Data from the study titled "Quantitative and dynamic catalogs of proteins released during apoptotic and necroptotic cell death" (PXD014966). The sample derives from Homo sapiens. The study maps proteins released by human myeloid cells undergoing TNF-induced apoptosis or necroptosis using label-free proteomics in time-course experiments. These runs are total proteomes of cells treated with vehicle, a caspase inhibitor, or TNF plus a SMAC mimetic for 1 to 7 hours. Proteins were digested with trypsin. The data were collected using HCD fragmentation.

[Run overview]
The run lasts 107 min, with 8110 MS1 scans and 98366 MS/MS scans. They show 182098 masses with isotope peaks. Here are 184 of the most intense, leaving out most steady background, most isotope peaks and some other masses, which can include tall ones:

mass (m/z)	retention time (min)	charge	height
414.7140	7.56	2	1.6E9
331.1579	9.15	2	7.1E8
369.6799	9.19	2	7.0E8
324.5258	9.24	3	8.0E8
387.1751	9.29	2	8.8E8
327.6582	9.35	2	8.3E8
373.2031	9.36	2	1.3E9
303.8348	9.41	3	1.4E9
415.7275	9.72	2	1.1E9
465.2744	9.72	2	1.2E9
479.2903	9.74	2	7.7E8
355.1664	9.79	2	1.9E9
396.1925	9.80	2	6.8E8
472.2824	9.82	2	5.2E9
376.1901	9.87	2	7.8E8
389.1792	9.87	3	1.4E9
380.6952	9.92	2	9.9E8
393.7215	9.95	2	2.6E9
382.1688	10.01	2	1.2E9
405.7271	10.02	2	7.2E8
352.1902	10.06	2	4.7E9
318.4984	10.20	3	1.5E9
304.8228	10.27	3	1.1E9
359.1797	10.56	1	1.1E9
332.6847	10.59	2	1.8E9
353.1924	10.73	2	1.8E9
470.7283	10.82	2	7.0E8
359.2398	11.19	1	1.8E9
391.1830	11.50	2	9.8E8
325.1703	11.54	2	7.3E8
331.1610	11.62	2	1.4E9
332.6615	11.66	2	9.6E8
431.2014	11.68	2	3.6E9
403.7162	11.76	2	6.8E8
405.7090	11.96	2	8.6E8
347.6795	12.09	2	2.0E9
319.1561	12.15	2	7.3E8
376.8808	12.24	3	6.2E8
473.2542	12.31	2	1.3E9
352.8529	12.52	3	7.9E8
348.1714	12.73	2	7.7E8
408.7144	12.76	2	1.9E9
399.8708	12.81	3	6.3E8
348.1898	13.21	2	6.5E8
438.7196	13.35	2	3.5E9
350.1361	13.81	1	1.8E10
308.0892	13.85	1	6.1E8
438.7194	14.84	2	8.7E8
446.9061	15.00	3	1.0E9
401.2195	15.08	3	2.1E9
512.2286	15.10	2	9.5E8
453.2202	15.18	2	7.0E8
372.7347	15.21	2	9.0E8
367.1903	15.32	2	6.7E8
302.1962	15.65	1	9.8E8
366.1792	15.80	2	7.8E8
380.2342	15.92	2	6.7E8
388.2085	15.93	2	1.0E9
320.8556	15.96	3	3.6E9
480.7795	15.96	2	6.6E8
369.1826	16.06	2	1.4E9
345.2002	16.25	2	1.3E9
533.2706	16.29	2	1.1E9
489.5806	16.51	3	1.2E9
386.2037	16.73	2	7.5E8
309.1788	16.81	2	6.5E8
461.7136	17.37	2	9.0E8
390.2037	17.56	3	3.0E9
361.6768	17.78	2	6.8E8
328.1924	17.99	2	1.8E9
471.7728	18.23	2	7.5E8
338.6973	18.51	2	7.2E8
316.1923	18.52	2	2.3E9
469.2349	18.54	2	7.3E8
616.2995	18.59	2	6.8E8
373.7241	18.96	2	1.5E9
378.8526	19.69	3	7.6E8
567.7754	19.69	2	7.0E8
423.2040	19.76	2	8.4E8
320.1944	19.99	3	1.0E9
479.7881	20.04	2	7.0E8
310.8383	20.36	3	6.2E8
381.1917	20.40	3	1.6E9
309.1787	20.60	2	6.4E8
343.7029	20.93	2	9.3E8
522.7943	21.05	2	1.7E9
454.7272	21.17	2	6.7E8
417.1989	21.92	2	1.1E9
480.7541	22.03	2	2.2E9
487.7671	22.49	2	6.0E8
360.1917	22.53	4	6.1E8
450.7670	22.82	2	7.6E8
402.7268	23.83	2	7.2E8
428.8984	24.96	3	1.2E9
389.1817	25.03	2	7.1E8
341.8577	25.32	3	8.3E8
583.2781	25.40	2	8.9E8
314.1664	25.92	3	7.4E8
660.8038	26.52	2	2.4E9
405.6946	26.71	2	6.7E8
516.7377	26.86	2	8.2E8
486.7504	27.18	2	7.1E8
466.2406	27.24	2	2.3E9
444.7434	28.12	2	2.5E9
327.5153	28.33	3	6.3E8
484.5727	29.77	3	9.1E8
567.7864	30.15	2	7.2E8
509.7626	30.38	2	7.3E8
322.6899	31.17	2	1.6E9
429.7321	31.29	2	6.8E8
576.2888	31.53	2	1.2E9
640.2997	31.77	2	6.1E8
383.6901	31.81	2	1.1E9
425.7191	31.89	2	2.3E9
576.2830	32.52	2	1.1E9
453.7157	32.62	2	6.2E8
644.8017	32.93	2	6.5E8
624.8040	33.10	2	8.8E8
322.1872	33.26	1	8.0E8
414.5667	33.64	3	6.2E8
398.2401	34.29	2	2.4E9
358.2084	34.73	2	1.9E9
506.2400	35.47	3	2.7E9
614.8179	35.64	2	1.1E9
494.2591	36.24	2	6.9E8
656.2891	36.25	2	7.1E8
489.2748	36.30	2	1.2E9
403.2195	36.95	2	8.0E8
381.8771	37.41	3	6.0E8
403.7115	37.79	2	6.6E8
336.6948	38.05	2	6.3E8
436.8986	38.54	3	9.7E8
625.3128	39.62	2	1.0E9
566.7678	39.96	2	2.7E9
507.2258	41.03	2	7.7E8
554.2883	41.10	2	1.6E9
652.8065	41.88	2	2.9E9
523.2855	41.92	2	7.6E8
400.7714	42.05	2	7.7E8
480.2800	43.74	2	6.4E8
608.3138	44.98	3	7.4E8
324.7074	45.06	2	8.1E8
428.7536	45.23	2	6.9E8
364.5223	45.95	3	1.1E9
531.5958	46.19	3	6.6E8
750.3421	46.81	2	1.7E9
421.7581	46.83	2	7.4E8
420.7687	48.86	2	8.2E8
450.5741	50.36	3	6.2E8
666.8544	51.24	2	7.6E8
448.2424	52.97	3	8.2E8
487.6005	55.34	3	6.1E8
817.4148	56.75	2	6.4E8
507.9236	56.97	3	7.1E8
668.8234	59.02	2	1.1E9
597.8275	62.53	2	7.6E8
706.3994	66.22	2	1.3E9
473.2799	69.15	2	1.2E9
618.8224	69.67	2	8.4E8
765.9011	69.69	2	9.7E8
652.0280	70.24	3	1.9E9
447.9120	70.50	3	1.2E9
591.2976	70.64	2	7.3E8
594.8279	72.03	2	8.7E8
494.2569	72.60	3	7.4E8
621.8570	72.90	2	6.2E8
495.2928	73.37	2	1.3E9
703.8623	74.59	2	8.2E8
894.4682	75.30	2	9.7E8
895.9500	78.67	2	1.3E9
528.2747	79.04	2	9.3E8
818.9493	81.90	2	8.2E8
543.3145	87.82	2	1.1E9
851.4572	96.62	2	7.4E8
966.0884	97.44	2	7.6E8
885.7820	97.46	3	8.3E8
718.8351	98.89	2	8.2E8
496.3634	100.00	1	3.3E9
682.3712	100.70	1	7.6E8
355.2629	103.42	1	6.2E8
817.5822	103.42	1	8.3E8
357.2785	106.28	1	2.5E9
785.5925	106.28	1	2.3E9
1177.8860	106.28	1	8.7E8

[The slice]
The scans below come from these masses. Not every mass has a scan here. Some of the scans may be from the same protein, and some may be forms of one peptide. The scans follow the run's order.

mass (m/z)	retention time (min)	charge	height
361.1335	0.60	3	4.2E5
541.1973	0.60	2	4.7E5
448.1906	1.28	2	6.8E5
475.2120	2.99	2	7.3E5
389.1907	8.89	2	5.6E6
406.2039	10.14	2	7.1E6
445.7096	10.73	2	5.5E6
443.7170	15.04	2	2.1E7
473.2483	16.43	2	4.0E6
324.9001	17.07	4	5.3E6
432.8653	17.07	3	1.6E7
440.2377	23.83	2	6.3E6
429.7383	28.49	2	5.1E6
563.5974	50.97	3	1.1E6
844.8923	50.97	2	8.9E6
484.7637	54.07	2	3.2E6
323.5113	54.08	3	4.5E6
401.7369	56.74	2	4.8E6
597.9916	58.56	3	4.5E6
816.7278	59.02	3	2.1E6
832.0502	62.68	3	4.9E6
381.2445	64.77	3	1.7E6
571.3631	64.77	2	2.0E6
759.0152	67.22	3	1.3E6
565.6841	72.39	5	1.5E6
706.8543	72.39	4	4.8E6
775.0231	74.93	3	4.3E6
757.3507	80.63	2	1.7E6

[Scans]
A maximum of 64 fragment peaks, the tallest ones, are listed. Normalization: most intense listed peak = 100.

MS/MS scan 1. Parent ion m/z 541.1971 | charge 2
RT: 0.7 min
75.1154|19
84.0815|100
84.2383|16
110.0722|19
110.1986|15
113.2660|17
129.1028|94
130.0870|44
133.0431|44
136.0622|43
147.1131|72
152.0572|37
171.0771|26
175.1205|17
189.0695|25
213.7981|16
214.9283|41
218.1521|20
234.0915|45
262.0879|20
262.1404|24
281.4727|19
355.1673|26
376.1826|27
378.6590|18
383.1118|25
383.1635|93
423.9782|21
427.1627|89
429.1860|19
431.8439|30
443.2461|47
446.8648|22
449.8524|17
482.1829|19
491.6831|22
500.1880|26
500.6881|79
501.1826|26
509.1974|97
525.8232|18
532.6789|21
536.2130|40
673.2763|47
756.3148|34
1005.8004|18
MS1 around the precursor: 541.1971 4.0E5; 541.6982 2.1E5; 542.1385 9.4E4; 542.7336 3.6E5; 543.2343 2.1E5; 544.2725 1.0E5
Peptide candidates:
1. C[+57.0215]TM[+15.9949]HC[+57.0215]NDK (high)
Ions assigned: 84.0815 is imm. K-17; 110.0722 is imm. H; 129.1028 is y1-18; 130.0870 is y1-17; 133.0431 is a1; 147.1131 is y1; 234.0915 is a2; 262.0879 is b2; 262.1404 is y2; 376.1826 is y3; 482.1829 is b4-64; 509.1974 is p-64(2+); 532.6789 is p-17(2+); 536.2130 is y4; 673.2763 is y5; 756.3148 is y6-64

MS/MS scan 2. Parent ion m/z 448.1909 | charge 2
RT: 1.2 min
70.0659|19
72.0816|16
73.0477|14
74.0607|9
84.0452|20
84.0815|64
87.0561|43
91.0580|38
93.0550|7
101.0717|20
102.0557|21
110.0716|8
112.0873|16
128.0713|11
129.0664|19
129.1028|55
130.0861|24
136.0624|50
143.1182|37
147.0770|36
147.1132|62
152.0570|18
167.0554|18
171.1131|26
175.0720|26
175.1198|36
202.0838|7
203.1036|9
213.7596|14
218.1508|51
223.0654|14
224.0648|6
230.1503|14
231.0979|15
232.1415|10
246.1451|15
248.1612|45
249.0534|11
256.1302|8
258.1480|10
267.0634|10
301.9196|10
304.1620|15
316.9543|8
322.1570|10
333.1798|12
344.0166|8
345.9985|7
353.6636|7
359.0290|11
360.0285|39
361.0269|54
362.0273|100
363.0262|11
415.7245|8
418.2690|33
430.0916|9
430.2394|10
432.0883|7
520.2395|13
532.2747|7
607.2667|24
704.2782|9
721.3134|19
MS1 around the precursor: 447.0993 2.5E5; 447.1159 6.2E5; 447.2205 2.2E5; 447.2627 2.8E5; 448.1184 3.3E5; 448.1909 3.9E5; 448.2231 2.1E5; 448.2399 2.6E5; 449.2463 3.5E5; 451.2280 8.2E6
Peptide candidates:
1. SSNSSEER (fairly high)
Ions assigned: 84.0452 is imm. E-18; 87.0561 is imm. N; 102.0557 is imm. E; 112.0873 is imm. R-17; 147.0770 is a2; 175.0720 is b2; 175.1198 is y1; 304.1620 is y2; 520.2395 is y4; 607.2667 is y5; 721.3134 is y6

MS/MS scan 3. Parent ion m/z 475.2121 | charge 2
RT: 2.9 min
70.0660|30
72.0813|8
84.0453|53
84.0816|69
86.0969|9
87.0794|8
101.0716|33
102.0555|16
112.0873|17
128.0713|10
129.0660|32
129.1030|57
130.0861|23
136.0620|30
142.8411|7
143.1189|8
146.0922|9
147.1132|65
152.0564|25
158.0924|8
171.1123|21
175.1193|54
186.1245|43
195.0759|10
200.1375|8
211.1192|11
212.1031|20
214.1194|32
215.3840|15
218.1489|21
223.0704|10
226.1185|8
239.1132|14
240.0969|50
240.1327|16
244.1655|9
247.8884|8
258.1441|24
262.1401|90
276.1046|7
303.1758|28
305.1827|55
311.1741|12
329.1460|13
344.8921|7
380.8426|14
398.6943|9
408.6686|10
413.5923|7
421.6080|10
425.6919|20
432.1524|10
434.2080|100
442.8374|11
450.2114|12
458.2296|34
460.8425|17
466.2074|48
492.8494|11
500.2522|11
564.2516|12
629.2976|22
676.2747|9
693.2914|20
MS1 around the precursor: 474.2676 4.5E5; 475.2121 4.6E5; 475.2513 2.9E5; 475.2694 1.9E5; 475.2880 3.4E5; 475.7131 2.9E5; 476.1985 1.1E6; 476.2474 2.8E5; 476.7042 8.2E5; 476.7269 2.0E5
Peptide candidates:
1. QQENM[+15.9949]QR (high)
Ions assigned: 84.0453 is imm. E-18; 101.0716 is a1; 102.0555 is imm. E; 112.0873 is imm. R-17; 158.0924 is y1-17; 175.1193 is y1; 239.1132 is b2-18; 240.0969 is b2-17; 303.1758 is y2; 450.2114 is y3; 466.2074 is p-18(2+); 500.2522 is y4-64; 564.2516 is y4; 629.2976 is y5-64; 676.2747 is y5-17; 693.2914 is y5

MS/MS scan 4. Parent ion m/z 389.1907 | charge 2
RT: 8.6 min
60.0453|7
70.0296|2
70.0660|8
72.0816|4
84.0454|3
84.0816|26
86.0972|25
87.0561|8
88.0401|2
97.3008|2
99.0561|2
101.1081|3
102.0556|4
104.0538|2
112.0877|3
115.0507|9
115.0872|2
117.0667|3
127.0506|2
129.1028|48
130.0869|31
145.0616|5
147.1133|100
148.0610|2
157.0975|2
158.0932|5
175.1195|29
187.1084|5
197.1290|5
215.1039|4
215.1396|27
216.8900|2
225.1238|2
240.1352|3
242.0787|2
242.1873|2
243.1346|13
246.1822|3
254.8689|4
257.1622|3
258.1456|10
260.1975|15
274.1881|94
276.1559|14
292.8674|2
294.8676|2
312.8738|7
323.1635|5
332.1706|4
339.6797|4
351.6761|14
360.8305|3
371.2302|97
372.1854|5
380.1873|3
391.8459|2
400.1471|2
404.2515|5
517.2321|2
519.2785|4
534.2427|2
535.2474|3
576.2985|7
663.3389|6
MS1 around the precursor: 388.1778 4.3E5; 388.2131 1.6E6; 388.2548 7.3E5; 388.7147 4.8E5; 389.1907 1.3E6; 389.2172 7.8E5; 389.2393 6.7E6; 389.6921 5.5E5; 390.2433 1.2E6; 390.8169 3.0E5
Peptide candidates:
1. GGSGDSAVK (high)
Ions assigned: 60.0453 is imm. S; 72.0816 is imm. V; 84.0816 is imm. K-17; 87.0561 is a2; 88.0401 is imm. D; 101.1081 is imm. K; 115.0507 is b2; 129.1028 is y1-18; 130.0869 is y1-17; 147.1133 is y1; 240.1352 is int SAV-18; 246.1822 is y2; 258.1456 is int SAV; 323.1635 is y7-18(2+); 332.1706 is y7(2+); 351.6761 is y8-18(2+); 380.1873 is p-18(2+); 404.2515 is y4; 519.2785 is y5; 576.2985 is y6; 663.3389 is y7

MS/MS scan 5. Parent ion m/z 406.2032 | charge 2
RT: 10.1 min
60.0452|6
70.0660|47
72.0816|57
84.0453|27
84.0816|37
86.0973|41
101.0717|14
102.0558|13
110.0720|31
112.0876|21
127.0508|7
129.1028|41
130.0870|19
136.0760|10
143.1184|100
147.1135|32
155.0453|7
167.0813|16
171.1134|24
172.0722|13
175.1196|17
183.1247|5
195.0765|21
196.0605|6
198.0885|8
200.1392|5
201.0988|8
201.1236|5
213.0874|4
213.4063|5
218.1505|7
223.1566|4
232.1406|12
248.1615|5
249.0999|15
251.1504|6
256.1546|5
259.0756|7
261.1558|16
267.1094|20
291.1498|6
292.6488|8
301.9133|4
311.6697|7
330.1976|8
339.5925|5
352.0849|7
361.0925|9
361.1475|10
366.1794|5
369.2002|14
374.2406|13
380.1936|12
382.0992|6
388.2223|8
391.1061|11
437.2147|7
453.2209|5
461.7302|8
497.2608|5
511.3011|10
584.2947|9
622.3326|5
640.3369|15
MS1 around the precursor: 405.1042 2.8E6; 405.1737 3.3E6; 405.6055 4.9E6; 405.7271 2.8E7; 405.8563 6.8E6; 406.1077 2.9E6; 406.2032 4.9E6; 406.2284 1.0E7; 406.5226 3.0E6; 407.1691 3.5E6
Peptide candidates:
1. GNAYSTAK (fairly high)
Ions assigned: 60.0452 is imm. S; 84.0816 is imm. K-17; 129.1028 is y1-18; 130.0870 is y1-17; 136.0760 is imm. Y; 147.1135 is y1; 155.0453 is b2-17; 172.0722 is b2; 200.1392 is y2-18; 201.1236 is y2-17; 218.1505 is y2; 388.2223 is y4-18; 640.3369 is y6

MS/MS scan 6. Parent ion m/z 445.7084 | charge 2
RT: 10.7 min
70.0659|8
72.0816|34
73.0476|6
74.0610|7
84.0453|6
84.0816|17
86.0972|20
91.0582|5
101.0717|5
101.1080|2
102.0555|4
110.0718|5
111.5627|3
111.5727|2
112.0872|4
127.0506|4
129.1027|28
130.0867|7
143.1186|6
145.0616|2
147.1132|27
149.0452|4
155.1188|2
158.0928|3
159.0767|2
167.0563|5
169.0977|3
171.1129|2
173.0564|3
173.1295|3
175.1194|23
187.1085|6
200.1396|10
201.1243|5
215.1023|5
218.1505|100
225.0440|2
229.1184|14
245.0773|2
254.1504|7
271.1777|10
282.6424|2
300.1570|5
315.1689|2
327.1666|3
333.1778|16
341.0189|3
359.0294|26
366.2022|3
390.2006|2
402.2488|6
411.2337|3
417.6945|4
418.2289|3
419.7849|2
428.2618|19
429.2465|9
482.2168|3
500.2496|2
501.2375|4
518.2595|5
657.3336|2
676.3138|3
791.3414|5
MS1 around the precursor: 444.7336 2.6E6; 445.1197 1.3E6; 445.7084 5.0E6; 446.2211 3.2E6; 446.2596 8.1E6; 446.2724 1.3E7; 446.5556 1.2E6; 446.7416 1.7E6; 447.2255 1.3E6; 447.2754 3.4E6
Peptide candidates:
1. VDEEAEAK (high)
Ions assigned: 72.0816 is imm. V; 84.0453 is imm. E-18; 84.0816 is imm. K-17; 101.1080 is imm. K; 102.0555 is imm. E; 129.1027 is y1-18; 130.0867 is y1-17; 147.1132 is y1; 187.1085 is a2; 200.1396 is y2-18; 201.1243 is y2-17; 215.1023 is b2; 218.1505 is y2; 418.2289 is y4; 676.3138 is y6; 791.3414 is y7

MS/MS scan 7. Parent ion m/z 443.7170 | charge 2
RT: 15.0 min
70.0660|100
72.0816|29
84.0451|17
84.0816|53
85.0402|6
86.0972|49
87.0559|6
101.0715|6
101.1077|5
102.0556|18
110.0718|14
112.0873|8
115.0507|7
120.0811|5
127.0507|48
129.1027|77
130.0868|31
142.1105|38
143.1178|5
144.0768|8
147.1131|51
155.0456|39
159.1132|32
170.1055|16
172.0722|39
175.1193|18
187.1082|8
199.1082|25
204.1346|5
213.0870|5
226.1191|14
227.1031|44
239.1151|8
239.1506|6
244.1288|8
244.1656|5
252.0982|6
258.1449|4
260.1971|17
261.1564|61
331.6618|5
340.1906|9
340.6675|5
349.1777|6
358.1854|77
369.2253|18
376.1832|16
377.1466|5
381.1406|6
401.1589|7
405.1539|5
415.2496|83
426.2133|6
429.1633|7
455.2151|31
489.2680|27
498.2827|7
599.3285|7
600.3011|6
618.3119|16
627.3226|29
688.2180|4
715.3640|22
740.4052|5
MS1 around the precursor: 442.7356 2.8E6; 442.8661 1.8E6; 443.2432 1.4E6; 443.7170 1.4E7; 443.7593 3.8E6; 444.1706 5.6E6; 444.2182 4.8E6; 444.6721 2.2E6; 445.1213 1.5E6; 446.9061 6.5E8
Peptide candidates:
1. GNPEIDNK (high)
Ions assigned: 70.0660 is imm. P; 84.0451 is imm. E-18; 84.0816 is imm. K-17; 86.0972 is imm. L/I; 87.0559 is imm. N; 101.1077 is imm. K; 102.0556 is imm. E; 129.1027 is y1-18; 130.0868 is y1-17; 144.0768 is a2; 147.1131 is y1; 155.0456 is b2-17; 172.0722 is b2; 199.1082 is int PE-28; 227.1031 is int PE; 244.1288 is y2-17; 252.0982 is b3-17; 261.1564 is y2; 340.1906 is int PEI; 349.1777 is y6-18(2+); 358.1854 is y6(2+); 376.1832 is y3; 381.1406 is b4-17; 455.2151 is int PEID; 489.2680 is y4; 600.3011 is y5-18; 618.3119 is y5; 715.3640 is y6

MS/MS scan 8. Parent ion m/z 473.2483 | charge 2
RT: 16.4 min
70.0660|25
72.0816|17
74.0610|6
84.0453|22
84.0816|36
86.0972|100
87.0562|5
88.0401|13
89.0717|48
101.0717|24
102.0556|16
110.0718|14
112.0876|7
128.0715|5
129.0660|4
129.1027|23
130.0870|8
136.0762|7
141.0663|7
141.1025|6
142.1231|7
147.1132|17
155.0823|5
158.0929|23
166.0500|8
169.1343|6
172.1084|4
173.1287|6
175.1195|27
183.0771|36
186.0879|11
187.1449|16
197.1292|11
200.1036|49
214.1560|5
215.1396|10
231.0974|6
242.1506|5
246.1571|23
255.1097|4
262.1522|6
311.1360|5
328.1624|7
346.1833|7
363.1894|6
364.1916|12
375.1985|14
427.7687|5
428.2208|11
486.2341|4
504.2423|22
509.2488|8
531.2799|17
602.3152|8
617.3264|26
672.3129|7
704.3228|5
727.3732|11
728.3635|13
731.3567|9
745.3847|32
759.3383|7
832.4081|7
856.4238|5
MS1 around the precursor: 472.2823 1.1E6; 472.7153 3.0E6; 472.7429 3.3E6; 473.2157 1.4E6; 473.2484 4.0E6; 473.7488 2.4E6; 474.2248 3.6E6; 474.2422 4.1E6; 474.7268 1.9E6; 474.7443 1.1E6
Peptide candidates:
1. ITEAPASEK (fairly high)
Ions assigned: 70.0660 is imm. P; 74.0610 is imm. T; 84.0453 is imm. E-18; 84.0816 is imm. K-17; 86.0972 is imm. L/I; 102.0556 is imm. E; 129.1027 is y1-18; 130.0870 is y1-17; 147.1132 is y1; 187.1449 is a2; 197.1292 is b2-18; 215.1396 is b2; 363.1894 is y3; 531.2799 is y5; 602.3152 is y6; 731.3567 is y7; 832.4081 is y8
Probably mixed in: AQQLEEAR (2+), giving 175.1195 is y1; 200.1036 is b2; 246.1571 is y2; 328.1624 is b3; 375.1985 is y3; 504.2423 is y4; 617.3264 is y5; 745.3847 is y6

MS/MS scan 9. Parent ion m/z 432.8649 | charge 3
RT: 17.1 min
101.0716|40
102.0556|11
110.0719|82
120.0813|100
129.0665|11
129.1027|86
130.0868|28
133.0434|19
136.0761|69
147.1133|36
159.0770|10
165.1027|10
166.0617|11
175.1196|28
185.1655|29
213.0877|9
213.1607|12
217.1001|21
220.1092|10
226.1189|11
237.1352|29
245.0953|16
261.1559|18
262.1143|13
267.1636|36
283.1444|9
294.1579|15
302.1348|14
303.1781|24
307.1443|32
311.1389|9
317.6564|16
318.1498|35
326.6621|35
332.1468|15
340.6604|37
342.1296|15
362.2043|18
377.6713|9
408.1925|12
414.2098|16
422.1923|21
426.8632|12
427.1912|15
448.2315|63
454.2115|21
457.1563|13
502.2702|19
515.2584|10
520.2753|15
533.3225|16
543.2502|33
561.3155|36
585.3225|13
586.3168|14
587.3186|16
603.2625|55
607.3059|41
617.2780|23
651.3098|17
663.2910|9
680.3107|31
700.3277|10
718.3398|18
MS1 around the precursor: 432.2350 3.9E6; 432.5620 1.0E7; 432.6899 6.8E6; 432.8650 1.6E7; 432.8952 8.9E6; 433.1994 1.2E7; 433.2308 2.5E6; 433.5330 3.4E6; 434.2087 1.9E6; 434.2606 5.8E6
Peptide candidates:
1. QREEHYFC[+57.0215]K (high)
Ions assigned: 101.0716 is a1; 102.0556 is imm. E; 110.0719 is imm. H; 120.0813 is imm. F; 129.1027 is y1-18; 130.0868 is y1-17; 133.0434 is imm. C(cam); 136.0761 is imm. Y; 147.1133 is y1; 307.1443 is y2; 332.1468 is b5-17(2+); 340.6604 is b5(2+); 377.6713 is y5(2+); 414.2098 is b3; 422.1923 is b6(2+); 426.8632 is p-18(3+); 427.1912 is p-17(3+); 454.2115 is y3; 515.2584 is a4; 543.2502 is b4; 617.2780 is y4; 663.2910 is b5-17; 680.3107 is b5

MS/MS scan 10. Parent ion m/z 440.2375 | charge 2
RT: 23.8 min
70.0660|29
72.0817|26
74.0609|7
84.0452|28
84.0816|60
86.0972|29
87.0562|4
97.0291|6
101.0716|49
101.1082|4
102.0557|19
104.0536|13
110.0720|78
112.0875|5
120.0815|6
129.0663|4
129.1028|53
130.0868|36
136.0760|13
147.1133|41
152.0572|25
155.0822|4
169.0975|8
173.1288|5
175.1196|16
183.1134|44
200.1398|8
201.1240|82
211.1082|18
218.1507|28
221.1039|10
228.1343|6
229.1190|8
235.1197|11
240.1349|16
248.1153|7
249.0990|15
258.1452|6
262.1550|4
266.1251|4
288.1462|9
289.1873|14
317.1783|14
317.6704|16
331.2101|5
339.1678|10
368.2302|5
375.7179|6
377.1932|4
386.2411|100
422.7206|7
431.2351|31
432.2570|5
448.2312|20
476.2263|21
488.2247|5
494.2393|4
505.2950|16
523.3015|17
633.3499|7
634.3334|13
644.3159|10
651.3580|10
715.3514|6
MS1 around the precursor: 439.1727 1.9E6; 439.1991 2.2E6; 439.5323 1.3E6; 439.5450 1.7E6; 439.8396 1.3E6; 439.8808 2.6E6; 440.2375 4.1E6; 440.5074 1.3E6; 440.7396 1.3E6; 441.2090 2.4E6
Peptide candidates:
1. EVQHPAAK (high)
Ions assigned: 70.0660 is imm. P; 72.0817 is imm. V; 84.0452 is imm. E-18; 84.0816 is imm. K-17; 101.0716 is imm. Q; 101.1082 is imm. K; 102.0557 is a1; 110.0720 is imm. H; 129.1028 is y1-18; 130.0868 is y1-17; 147.1133 is y1; 169.0975 is int PA; 200.1398 is y2-18; 201.1240 is a2; 211.1082 is b2-18; 218.1507 is y2; 228.1343 is int VQ; 229.1190 is b2; 235.1197 is int HP; 240.1349 is int PAA; 262.1550 is y5(2+); 266.1251 is int QH; 289.1873 is y3; 317.6704 is y6-17(2+); 339.1678 is b3-18; 368.2302 is y4-18; 375.7179 is y7(2+); 377.1932 is int HPAA; 386.2411 is y4; 431.2351 is p-18(2+); 476.2263 is b4-18; 494.2393 is b4; 523.3015 is y5; 634.3334 is y6-17; 644.3159 is b6-18; 651.3580 is y6; 715.3514 is b7-18

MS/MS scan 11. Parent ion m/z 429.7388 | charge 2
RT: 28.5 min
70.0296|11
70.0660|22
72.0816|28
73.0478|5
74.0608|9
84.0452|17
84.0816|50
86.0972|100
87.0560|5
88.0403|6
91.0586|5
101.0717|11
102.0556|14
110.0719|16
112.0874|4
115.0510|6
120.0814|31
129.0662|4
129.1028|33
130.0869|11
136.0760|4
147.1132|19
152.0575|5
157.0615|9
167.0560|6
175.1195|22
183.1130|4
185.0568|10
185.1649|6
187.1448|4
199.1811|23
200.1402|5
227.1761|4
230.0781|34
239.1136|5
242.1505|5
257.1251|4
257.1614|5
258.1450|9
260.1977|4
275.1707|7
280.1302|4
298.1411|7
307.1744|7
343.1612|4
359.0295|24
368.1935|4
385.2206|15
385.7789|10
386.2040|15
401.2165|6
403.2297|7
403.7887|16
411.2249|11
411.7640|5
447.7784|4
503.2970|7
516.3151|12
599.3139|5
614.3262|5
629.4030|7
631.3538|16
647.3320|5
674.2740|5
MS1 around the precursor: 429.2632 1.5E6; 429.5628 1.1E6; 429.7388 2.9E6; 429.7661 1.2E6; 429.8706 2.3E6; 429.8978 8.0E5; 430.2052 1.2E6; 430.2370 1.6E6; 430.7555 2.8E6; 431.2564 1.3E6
Peptide candidates:
1. NN[+0.9840]LIQQK (low)
2. N[+0.9840]NLIQQK (low)
Ions assigned, assuming the first: 84.0452 is imm. Q-17; 84.0816 is imm. K-17; 86.0972 is imm. L/I; 87.0560 is a1; 101.0717 is imm. Q; 129.1028 is y1-18; 130.0869 is y1-17; 147.1132 is y1; 230.0781 is b2; 257.1614 is y2-18; 258.1450 is y2-17; 275.1707 is y2; 343.1612 is b3; 385.2206 is y3-18; 386.2040 is y3-17; 403.2297 is y3; 516.3151 is y4; 629.4030 is y5

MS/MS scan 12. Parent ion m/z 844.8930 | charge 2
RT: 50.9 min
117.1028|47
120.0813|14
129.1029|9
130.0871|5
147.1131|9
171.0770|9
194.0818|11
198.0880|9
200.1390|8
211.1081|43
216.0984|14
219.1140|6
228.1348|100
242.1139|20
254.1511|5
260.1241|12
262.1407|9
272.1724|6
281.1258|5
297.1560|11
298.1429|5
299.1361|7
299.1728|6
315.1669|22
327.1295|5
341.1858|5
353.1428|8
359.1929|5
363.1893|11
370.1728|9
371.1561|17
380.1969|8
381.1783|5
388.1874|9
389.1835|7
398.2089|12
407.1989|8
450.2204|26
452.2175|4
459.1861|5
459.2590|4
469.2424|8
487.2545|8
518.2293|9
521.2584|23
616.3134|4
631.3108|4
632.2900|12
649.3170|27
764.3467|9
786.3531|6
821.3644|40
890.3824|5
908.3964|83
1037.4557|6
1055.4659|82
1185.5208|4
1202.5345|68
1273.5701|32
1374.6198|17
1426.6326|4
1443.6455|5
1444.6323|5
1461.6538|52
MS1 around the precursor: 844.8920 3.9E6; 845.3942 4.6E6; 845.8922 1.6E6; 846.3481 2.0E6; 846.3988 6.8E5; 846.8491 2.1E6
Peptide candidates:
1. VQSTAFFSGDQASTDK (high)
Ions assigned: 120.0813 is imm. F; 129.1029 is y1-18; 130.0871 is y1-17; 147.1131 is y1; 198.0880 is int QS-18; 200.1390 is a2; 211.1081 is b2-17; 216.0984 is int QS; 219.1140 is int AF; 228.1348 is b2; 242.1139 is int STA-18; 260.1241 is int STA; 262.1407 is y2; 297.1560 is b3-18; 298.1429 is b3-17; 315.1669 is b3; 363.1893 is y3; 398.2089 is b4-18; 450.2204 is y4; 459.2590 is a5; 469.2424 is b5-18; 487.2545 is b5; 521.2584 is y5; 616.3134 is b6-18; 631.3108 is y6-18; 632.2900 is y6-17; 649.3170 is y6; 764.3467 is y7; 786.3531 is y15-18(2+); 821.3644 is y8; 890.3824 is y9-18; 908.3964 is y9; 1037.4557 is y10-18; 1055.4659 is y10; 1202.5345 is y11; 1273.5701 is y12; 1374.6198 is y13; 1443.6455 is y14-18; 1444.6323 is y14-17; 1461.6538 is y14

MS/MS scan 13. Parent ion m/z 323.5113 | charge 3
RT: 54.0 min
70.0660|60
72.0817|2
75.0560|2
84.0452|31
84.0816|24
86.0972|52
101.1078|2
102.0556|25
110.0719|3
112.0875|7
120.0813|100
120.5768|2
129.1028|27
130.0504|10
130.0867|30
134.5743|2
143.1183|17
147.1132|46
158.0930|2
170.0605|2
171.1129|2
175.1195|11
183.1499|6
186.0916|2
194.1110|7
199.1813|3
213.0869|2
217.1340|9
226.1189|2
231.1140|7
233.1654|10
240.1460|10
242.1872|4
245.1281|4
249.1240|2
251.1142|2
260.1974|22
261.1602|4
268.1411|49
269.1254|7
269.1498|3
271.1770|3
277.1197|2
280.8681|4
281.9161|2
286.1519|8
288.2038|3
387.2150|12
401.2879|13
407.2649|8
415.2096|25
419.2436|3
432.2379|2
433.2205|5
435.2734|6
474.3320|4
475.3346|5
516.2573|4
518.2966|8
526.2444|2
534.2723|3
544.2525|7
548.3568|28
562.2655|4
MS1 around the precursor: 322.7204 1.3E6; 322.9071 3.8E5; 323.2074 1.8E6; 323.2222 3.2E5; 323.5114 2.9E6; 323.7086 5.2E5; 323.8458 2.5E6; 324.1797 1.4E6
Peptide candidates:
1. ERFEFLK (high)
Ions assigned: 84.0452 is imm. E-18; 84.0816 is imm. K-17; 86.0972 is imm. L/I; 101.1078 is imm. K; 102.0556 is a1; 112.0875 is imm. R-17; 120.0813 is imm. F; 129.1028 is y1-18; 130.0867 is y1-17; 134.5743 is b2-18(2+); 147.1132 is y1; 233.1654 is int FL-28; 242.1872 is y2-18; 249.1240 is int FE-28; 260.1974 is y2; 261.1602 is int FL; 268.1411 is b2-18; 269.1254 is b2-17; 277.1197 is int FE; 286.1519 is b2; 407.2649 is y3; 415.2096 is b3-18; 433.2205 is b3; 518.2966 is y4-18; 534.2723 is a4; 544.2525 is b4-18; 562.2655 is b4

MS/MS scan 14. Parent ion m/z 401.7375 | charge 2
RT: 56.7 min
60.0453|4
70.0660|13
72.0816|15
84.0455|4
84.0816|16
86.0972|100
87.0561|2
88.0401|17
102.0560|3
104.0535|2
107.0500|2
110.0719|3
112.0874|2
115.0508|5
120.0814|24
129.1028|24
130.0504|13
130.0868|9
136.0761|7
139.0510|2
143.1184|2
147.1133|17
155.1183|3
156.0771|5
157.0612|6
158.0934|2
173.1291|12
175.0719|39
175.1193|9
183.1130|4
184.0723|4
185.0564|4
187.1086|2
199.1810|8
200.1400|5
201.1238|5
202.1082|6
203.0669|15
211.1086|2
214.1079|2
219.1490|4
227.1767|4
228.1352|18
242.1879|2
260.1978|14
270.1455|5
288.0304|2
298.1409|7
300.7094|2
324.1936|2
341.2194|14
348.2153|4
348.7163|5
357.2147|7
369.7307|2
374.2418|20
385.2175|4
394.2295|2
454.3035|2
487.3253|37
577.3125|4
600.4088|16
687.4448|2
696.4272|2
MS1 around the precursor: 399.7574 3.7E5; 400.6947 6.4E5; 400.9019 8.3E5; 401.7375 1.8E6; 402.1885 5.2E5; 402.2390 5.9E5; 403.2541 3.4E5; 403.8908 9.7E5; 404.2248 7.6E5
Peptide candidates:
1. DSLINLK (high)
Ions assigned: 60.0453 is imm. S; 84.0816 is imm. K-17; 86.0972 is imm. L/I; 87.0561 is imm. N; 88.0401 is a1; 129.1028 is y1-18; 130.0868 is y1-17; 147.1133 is y1; 173.1291 is int SL-28; 175.0719 is a2; 183.1130 is int SL-18; 185.0564 is b2-18; 199.1810 is int LI-28; 200.1400 is int IN-28; 201.1238 is int SL; 203.0669 is b2; 227.1767 is int LI; 228.1352 is int IN; 242.1879 is y2-18; 260.1978 is y2; 298.1409 is b3-18; 300.7094 is y5(2+); 341.2194 is int LIN; 357.2147 is y3-17; 374.2418 is y3; 454.3035 is int LINL; 487.3253 is y4; 600.4088 is y5; 687.4448 is y6

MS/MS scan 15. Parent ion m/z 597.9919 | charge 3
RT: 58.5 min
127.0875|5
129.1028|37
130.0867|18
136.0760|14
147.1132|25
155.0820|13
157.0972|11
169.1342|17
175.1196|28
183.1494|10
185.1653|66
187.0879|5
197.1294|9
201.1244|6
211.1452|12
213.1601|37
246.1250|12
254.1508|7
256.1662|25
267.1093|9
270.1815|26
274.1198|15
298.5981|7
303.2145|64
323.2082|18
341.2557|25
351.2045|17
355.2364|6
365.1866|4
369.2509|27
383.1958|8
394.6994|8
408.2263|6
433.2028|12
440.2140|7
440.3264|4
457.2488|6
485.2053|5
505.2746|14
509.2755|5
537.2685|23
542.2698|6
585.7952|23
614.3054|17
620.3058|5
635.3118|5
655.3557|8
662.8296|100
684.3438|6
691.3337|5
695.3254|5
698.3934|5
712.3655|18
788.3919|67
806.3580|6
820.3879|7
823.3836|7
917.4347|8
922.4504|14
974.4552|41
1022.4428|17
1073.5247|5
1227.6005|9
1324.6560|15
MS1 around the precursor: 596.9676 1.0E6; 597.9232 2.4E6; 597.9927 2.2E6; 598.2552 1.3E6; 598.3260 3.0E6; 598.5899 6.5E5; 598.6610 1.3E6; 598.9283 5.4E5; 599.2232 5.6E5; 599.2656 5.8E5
Peptide candidates:
1. LVGVVPGPVGEPADSDKR (high)
Ions assigned: 127.0875 is int PG-28; 129.1028 is int VG-28; 155.0820 is int PG; 157.0972 is int VG; 169.1342 is int VP-28; 175.1196 is y1; 185.1653 is a2; 197.1294 is int VP; 213.1601 is b2; 254.1508 is int VPG; 256.1662 is int VGV; 270.1815 is b3; 303.2145 is y2; 341.2557 is a4; 351.2045 is int VPGP; 355.2364 is int VGVV; 369.2509 is b4; 383.1958 is int PVGE; 394.6994 is y7(2+); 408.2263 is int PGPVG; 505.2746 is y4; 537.2685 is y10(2+); 585.7952 is y11(2+); 614.3054 is y12(2+); 620.3058 is y5; 662.8296 is y13(2+); 691.3337 is y6; 712.3655 is y14(2+); 788.3919 is y7; 917.4347 is y8; 974.4552 is y9; 1073.5247 is y10; 1227.6005 is y12; 1324.6560 is y13

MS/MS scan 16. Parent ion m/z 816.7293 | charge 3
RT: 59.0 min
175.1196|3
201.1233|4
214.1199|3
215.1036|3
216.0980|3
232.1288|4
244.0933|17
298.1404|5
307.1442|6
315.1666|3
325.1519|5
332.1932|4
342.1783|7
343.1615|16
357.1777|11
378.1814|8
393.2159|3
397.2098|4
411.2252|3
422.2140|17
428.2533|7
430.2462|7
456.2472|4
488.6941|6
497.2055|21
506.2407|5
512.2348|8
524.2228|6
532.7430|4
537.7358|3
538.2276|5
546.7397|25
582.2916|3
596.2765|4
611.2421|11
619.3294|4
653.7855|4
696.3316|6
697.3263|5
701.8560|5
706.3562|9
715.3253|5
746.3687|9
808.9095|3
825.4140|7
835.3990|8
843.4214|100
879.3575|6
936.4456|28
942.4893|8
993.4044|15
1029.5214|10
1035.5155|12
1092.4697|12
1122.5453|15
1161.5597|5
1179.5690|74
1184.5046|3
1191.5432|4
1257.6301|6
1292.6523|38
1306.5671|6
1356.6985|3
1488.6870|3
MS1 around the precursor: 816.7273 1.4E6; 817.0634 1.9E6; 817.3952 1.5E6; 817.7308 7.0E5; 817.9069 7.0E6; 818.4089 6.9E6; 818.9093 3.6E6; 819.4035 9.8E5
Peptide candidates:
1. AAHDESPGNNVVDISVPPTTDGQK (fairly high)
Ions assigned: 201.1233 is int IS; 214.1199 is int NV; 215.1036 is int VD; 315.1666 is y3-17; 332.1932 is y3; 397.2098 is int PPTT; 422.2140 is y8(2+); 488.6941 is b10-17(2+); 497.2055 is b10(2+); 512.2348 is int PPTTD; 537.7358 is b11-18(2+); 538.2276 is b11-17(2+); 546.7397 is b11(2+); 596.2765 is b12(2+); 611.2421 is b6; 653.7855 is b13(2+); 746.3687 is y7; 825.4140 is y8-18; 843.4214 is y8; 879.3575 is b9; 942.4893 is y9; 993.4044 is b10; 1029.5214 is y10; 1092.4697 is b11; 1191.5432 is b12; 1257.6301 is y12; 1306.5671 is b13; 1356.6985 is y13

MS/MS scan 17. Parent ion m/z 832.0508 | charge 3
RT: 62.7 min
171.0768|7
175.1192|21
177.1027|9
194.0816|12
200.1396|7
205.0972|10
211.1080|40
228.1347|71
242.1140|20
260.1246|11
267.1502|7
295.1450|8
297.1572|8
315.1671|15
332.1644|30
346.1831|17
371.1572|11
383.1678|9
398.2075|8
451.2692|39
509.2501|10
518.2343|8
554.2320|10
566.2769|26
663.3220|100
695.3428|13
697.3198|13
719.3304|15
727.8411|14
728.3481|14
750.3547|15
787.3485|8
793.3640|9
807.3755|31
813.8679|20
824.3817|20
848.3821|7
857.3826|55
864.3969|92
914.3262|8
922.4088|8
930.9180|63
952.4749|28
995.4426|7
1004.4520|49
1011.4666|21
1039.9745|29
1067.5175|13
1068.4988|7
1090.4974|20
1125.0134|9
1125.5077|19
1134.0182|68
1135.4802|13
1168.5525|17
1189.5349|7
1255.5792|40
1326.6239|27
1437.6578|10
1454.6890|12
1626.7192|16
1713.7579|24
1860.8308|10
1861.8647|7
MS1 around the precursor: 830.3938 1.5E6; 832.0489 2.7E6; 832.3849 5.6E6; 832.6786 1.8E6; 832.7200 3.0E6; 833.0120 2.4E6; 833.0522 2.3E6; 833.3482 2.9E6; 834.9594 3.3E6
Compared with scan 12, the neutral mass is about 805.36 Da heavier. Recurring here: that scan's b2 and b3. Shifted by that mass: scan 12's y1 to 952.4749 (y7 here), y3 to 1168.5525 (y9 here), y4 to 1255.5792 (y10 here), y5 to 1326.6239 (y11 here), y6 to 1454.6890 (y12 here).
Peptide candidates:
1. VQSTAFFSGDQASTDKEEDYIR (high)
Ions assigned: 175.1192 is y1; 200.1396 is a2; 211.1080 is b2-17; 228.1347 is b2; 242.1140 is int STA-18; 260.1246 is int STA; 267.1502 is int FF-28; 295.1450 is int FF; 297.1572 is b3-18; 315.1671 is b3; 398.2075 is b4-18; 451.2692 is y3; 695.3428 is y5; 719.3304 is y12-17(2+); 727.8411 is y12(2+); 728.3481 is y12(2+) isotope; 813.8679 is y14(2+); 824.3817 is y6; 848.3821 is y15-18(2+); 857.3826 is y15(2+); 922.4088 is y16-17(2+); 930.9180 is y16(2+); 952.4749 is y7; 995.4426 is y17-18(2+); 1004.4520 is y17(2+); 1039.9745 is y18(2+); 1090.4974 is y19(2+); 1125.0134 is y20-18(2+); 1125.5077 is y20-17(2+); 1134.0182 is y20(2+); 1168.5525 is y9; 1189.5349 is y21-17(2+); 1255.5792 is y10; 1326.6239 is y11; 1437.6578 is y12-17; 1454.6890 is y12; 1626.7192 is y14; 1713.7579 is y15; 1860.8308 is y16

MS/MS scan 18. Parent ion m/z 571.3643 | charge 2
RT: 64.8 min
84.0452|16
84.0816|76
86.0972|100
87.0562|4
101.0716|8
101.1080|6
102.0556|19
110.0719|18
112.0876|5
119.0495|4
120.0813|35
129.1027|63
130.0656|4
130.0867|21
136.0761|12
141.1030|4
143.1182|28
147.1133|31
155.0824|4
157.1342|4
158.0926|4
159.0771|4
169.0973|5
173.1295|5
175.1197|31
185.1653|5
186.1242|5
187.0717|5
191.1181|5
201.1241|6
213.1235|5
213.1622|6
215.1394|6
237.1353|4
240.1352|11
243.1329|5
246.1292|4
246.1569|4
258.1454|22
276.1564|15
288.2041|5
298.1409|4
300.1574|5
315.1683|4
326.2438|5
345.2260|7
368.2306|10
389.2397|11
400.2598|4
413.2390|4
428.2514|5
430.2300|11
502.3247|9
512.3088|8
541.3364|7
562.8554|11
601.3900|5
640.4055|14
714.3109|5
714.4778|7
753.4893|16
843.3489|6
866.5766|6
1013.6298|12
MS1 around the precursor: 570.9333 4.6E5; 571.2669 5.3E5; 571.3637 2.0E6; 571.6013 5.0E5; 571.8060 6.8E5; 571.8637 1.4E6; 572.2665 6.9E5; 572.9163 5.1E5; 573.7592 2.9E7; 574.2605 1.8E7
Peptide candidates:
1. KGEILVIIEK (fairly high)
Ions assigned: 84.0452 is imm. E-18; 84.0816 is imm. K-17; 86.0972 is imm. L/I; 101.1080 is a1; 102.0556 is imm. E; 129.1027 is y1-18; 130.0867 is y1-17; 147.1133 is y1; 169.0973 is b2-17; 186.1242 is b2; 258.1454 is y2-18; 276.1564 is y2; 298.1409 is b3-17; 300.1574 is int GEI; 315.1683 is b3; 326.2438 is int ILV; 389.2397 is y3; 400.2598 is a4; 413.2390 is int GEIL; 428.2514 is b4; 502.3247 is y4; 541.3364 is b5; 562.8554 is p-17(2+); 601.3900 is y5; 640.4055 is b6; 714.4778 is y6; 753.4893 is b7; 866.5766 is b8; 1013.6298 is y9

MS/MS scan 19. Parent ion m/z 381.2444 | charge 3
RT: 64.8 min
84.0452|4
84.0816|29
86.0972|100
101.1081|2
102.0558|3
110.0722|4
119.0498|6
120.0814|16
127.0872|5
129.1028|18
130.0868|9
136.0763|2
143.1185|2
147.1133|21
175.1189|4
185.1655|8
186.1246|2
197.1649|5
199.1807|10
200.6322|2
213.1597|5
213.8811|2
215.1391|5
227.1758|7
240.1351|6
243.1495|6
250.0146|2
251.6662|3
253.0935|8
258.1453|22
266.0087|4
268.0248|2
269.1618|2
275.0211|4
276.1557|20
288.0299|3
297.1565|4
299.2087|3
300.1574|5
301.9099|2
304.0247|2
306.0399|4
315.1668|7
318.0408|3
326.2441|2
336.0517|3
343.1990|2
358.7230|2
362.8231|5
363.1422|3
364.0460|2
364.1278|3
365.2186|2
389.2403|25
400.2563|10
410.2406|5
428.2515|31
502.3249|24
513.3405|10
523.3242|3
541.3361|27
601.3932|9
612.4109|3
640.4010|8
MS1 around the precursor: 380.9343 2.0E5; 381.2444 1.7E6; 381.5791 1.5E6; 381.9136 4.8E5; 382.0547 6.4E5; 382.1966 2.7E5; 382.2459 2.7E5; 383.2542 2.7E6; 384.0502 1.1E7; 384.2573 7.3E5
The same neutral mass as scan 18, at another charge and at about the same time. Recurring here: that scan's b4, b5, b6, y1, y2, y3, y4 and y5.
Peptide candidates:
1. KGEILVIIEK (fairly high)
Ions assigned: 84.0452 is imm. E-18; 84.0816 is imm. K-17; 86.0972 is imm. L/I; 101.1081 is a1; 102.0558 is imm. E; 129.1028 is y1-18; 130.0868 is y1-17; 147.1133 is y1; 185.1655 is int LV-28; 186.1246 is b2; 199.1807 is int IL-28; 213.1597 is int LV; 227.1758 is int IL; 243.1495 is y4-17(2+); 251.6662 is y4(2+); 258.1453 is y2-18; 276.1557 is y2; 297.1565 is b3-18; 300.1574 is int GEI; 315.1668 is b3; 326.2441 is int ILV; 389.2403 is y3; 400.2563 is a4; 410.2406 is b4-18; 428.2515 is b4; 502.3249 is y4; 513.3405 is a5; 523.3242 is b5-18; 541.3361 is b5; 601.3932 is y5; 612.4109 is a6; 640.4010 is b6

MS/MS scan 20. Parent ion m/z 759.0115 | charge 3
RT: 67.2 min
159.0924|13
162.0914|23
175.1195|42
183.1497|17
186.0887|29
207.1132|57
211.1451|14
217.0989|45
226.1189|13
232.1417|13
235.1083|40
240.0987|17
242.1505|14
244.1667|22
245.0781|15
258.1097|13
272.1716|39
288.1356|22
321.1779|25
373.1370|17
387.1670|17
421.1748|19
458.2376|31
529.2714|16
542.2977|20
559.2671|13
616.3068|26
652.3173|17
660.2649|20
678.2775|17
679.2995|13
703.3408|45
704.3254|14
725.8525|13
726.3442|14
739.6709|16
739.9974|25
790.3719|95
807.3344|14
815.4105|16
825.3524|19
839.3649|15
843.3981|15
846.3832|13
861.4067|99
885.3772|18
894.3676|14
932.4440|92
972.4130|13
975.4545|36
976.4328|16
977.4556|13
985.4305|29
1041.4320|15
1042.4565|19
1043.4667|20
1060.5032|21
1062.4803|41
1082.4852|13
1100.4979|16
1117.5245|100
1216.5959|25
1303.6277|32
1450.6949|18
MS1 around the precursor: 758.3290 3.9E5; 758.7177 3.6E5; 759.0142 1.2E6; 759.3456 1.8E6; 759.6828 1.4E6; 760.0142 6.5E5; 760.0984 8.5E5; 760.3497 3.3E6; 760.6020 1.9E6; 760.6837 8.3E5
Peptide candidates:
1. FSADEQFFSVGQAASSSAHSSK (high)
Ions assigned: 186.0887 is int GQ; 207.1132 is a2; 217.0989 is b2-18; 235.1083 is b2; 240.0987 is int EQ-18; 245.0781 is int DE; 258.1097 is int EQ; 288.1356 is b3-18; 321.1779 is y3; 373.1370 is int DEQ; 421.1748 is b4; 458.2376 is y4; 529.2714 is y5; 559.2671 is y12(2+); 616.3068 is y6; 652.3173 is y14(2+); 660.2649 is b6-18; 678.2775 is b6; 703.3408 is y7; 725.8525 is y15(2+); 790.3719 is y8; 807.3344 is b7-18; 843.3981 is y9-18; 861.4067 is y9; 932.4440 is y10; 972.4130 is b8; 1041.4320 is b9-18; 1060.5032 is y11; 1100.4979 is y12-17; 1117.5245 is y12; 1216.5959 is y13; 1303.6277 is y14; 1450.6949 is y15

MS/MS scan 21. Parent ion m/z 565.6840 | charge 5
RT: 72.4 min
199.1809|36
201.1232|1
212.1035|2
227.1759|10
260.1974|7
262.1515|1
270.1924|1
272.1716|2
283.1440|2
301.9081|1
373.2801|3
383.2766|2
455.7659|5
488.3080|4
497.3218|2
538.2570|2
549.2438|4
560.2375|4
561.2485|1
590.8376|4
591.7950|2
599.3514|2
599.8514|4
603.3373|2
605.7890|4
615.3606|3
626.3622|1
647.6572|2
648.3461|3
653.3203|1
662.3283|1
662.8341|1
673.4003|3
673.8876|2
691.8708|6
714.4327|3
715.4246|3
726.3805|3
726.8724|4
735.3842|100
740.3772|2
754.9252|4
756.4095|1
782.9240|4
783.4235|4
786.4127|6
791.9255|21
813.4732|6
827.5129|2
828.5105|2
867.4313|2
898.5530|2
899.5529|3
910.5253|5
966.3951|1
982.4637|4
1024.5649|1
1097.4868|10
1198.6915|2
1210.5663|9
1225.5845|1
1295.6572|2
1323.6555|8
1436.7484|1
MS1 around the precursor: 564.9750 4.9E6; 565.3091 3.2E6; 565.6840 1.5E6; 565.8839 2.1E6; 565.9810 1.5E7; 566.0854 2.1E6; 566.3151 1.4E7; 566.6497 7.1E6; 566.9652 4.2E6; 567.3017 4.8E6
Peptide candidates:
1. RILNEDGSPNLDFKPEDQPHFDIK (fairly high)
Ions assigned: 260.1974 is y2; 270.1924 is b2; 383.2766 is b3; 497.3218 is b4; 626.3622 is b5; 647.6572 is b17(3+); 662.8341 is b12(2+); 756.4095 is y6; 867.4313 is b8-18; 982.4637 is y8-17; 1225.5845 is y10
Probably mixed in: LLSSDRNPPIDDLIK (3+), giving 227.1759 is b2; 373.2801 is y3; 488.3080 is y4; 603.3373 is y5; 786.4127 is b7; 813.4732 is y7; 910.5253 is y8; 1024.5649 is y9; 1323.6555 is b12; 1436.7484 is b13

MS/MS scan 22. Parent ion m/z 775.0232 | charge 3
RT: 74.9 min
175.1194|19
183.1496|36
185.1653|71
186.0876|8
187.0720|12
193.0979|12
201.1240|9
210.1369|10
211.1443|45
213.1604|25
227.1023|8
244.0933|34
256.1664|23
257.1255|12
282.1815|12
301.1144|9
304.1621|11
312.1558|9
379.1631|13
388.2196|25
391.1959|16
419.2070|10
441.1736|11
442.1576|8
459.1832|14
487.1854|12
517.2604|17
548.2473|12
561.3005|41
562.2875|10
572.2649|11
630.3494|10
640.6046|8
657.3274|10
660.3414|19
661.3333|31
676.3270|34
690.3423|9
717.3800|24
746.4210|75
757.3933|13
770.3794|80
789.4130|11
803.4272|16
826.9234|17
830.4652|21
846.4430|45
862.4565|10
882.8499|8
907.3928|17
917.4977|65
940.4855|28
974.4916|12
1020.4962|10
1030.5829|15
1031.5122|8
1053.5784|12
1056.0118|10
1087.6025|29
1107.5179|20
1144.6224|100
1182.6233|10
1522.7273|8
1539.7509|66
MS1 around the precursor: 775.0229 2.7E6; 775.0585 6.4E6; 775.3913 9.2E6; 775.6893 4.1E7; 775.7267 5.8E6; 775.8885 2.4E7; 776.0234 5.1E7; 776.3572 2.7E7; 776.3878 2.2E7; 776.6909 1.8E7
Peptide candidates: no reliable match
Several fragments fit a peptide of similar m/z: DAGYGGLSLSIEGPSK (2+), giving 187.0720 is b2; 244.0933 is b3; 388.2196 is y4; 517.2604 is y5; 630.3494 is y6; 717.3800 is y7; 830.4652 is y8; 917.4977 is y9; 1030.5829 is y10; 1087.6025 is y11; 1144.6224 is y12

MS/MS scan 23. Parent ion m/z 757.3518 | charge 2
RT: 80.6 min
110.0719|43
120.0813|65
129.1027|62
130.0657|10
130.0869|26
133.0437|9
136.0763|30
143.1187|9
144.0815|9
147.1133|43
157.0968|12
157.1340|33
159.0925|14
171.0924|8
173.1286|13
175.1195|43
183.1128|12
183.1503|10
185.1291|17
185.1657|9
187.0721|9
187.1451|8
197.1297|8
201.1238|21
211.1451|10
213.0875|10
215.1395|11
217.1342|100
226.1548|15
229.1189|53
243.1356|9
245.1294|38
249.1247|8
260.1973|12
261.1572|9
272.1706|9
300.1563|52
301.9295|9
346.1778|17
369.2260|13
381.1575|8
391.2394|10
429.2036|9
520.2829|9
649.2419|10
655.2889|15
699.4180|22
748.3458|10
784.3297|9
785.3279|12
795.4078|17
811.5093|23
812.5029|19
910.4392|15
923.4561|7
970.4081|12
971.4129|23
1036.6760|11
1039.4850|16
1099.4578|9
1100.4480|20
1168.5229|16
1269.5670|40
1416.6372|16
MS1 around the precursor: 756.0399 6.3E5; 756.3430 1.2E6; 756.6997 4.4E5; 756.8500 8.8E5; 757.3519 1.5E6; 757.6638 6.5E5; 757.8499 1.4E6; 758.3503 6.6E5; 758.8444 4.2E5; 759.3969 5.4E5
Peptide candidates:
1. PFTEEDFQEMIK (fairly high)
Ions assigned: 120.0813 is imm. F; 129.1027 is y1-18; 130.0869 is y1-17; 147.1133 is y1; 217.1342 is a2; 245.1294 is b2; 260.1973 is y2; 346.1778 is b3; 391.2394 is y3; 520.2829 is y4; 748.3458 is p-18(2+); 795.4078 is y6; 910.4392 is y7; 1039.4850 is y8; 1168.5229 is y9; 1269.5670 is y10; 1416.6372 is y11

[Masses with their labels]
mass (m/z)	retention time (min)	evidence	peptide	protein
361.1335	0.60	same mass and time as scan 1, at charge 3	C[+57.0215]TM[+15.9949]HC[+57.0215]NDK	FAM136A
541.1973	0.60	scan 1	C[+57.0215]TM[+15.9949]HC[+57.0215]NDK	FAM136A
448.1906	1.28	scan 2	SSNSSEER	WTAP
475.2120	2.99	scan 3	QQENM[+15.9949]QR	EIF3H
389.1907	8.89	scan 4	GGSGDSAVK	EIF3H
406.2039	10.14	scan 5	GNAYSTAK	CARS2
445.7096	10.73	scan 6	VDEEAEAK	TSR1
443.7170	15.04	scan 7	GNPEIDNK	RNASEH2B
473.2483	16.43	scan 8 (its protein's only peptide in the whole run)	ITEAPASEK	HMGN5 (rests on one peptide)
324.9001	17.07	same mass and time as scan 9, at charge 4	QREEHYFC[+57.0215]K	MACROD1
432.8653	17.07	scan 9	QREEHYFC[+57.0215]K	MACROD1
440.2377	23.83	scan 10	EVQHPAAK	CCT8
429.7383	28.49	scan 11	NN[+0.9840]LIQQK (site uncertain)	MBNL1 (or a close relative)
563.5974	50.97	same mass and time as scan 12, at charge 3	VQSTAFFSGDQASTDK	RNASEH2B
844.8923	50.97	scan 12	VQSTAFFSGDQASTDK	RNASEH2B
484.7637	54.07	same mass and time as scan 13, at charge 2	ERFEFLK	ACO1
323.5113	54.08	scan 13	ERFEFLK	ACO1
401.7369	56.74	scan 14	DSLINLK	CISD2
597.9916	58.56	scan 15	LVGVVPGPVGEPADSDKR	CARS2
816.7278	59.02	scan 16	AAHDESPGNNVVDISVPPTTDGQK	RAB11B
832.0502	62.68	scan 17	VQSTAFFSGDQASTDKEEDYIR	RNASEH2B
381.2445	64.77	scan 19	KGEILVIIEK	-
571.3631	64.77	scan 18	KGEILVIIEK	-
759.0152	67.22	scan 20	FSADEQFFSVGQAASSSAHSSK	PHKA2
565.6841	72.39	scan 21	RILNEDGSPNLDFKPEDQPHFDIK	NENF
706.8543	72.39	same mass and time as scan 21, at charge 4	RILNEDGSPNLDFKPEDQPHFDIK	NENF
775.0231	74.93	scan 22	unknown	-
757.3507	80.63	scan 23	PFTEEDFQEMIK	MPP7

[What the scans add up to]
- Scans 3 and 4: 2 peptides of Eukaryotic translation initiation factor 3 subunit H (EIF3H, O15372). These scans cover residues 29-37 and 282-288 of its 352 residues.
- Scans 5 and 15: 2 peptides of Probable cysteine--tRNA ligase, mitochondrial (CARS2, Q9HA77). These scans cover residues 183-190 and 207-224 of its 564 residues.
- Scans 7, 12 and 17: 3 peptides of Ribonuclease H2 subunit B (RNASEH2B, Q5TBB1). These scans cover residues 146-153 and 189-210 of its 312 residues.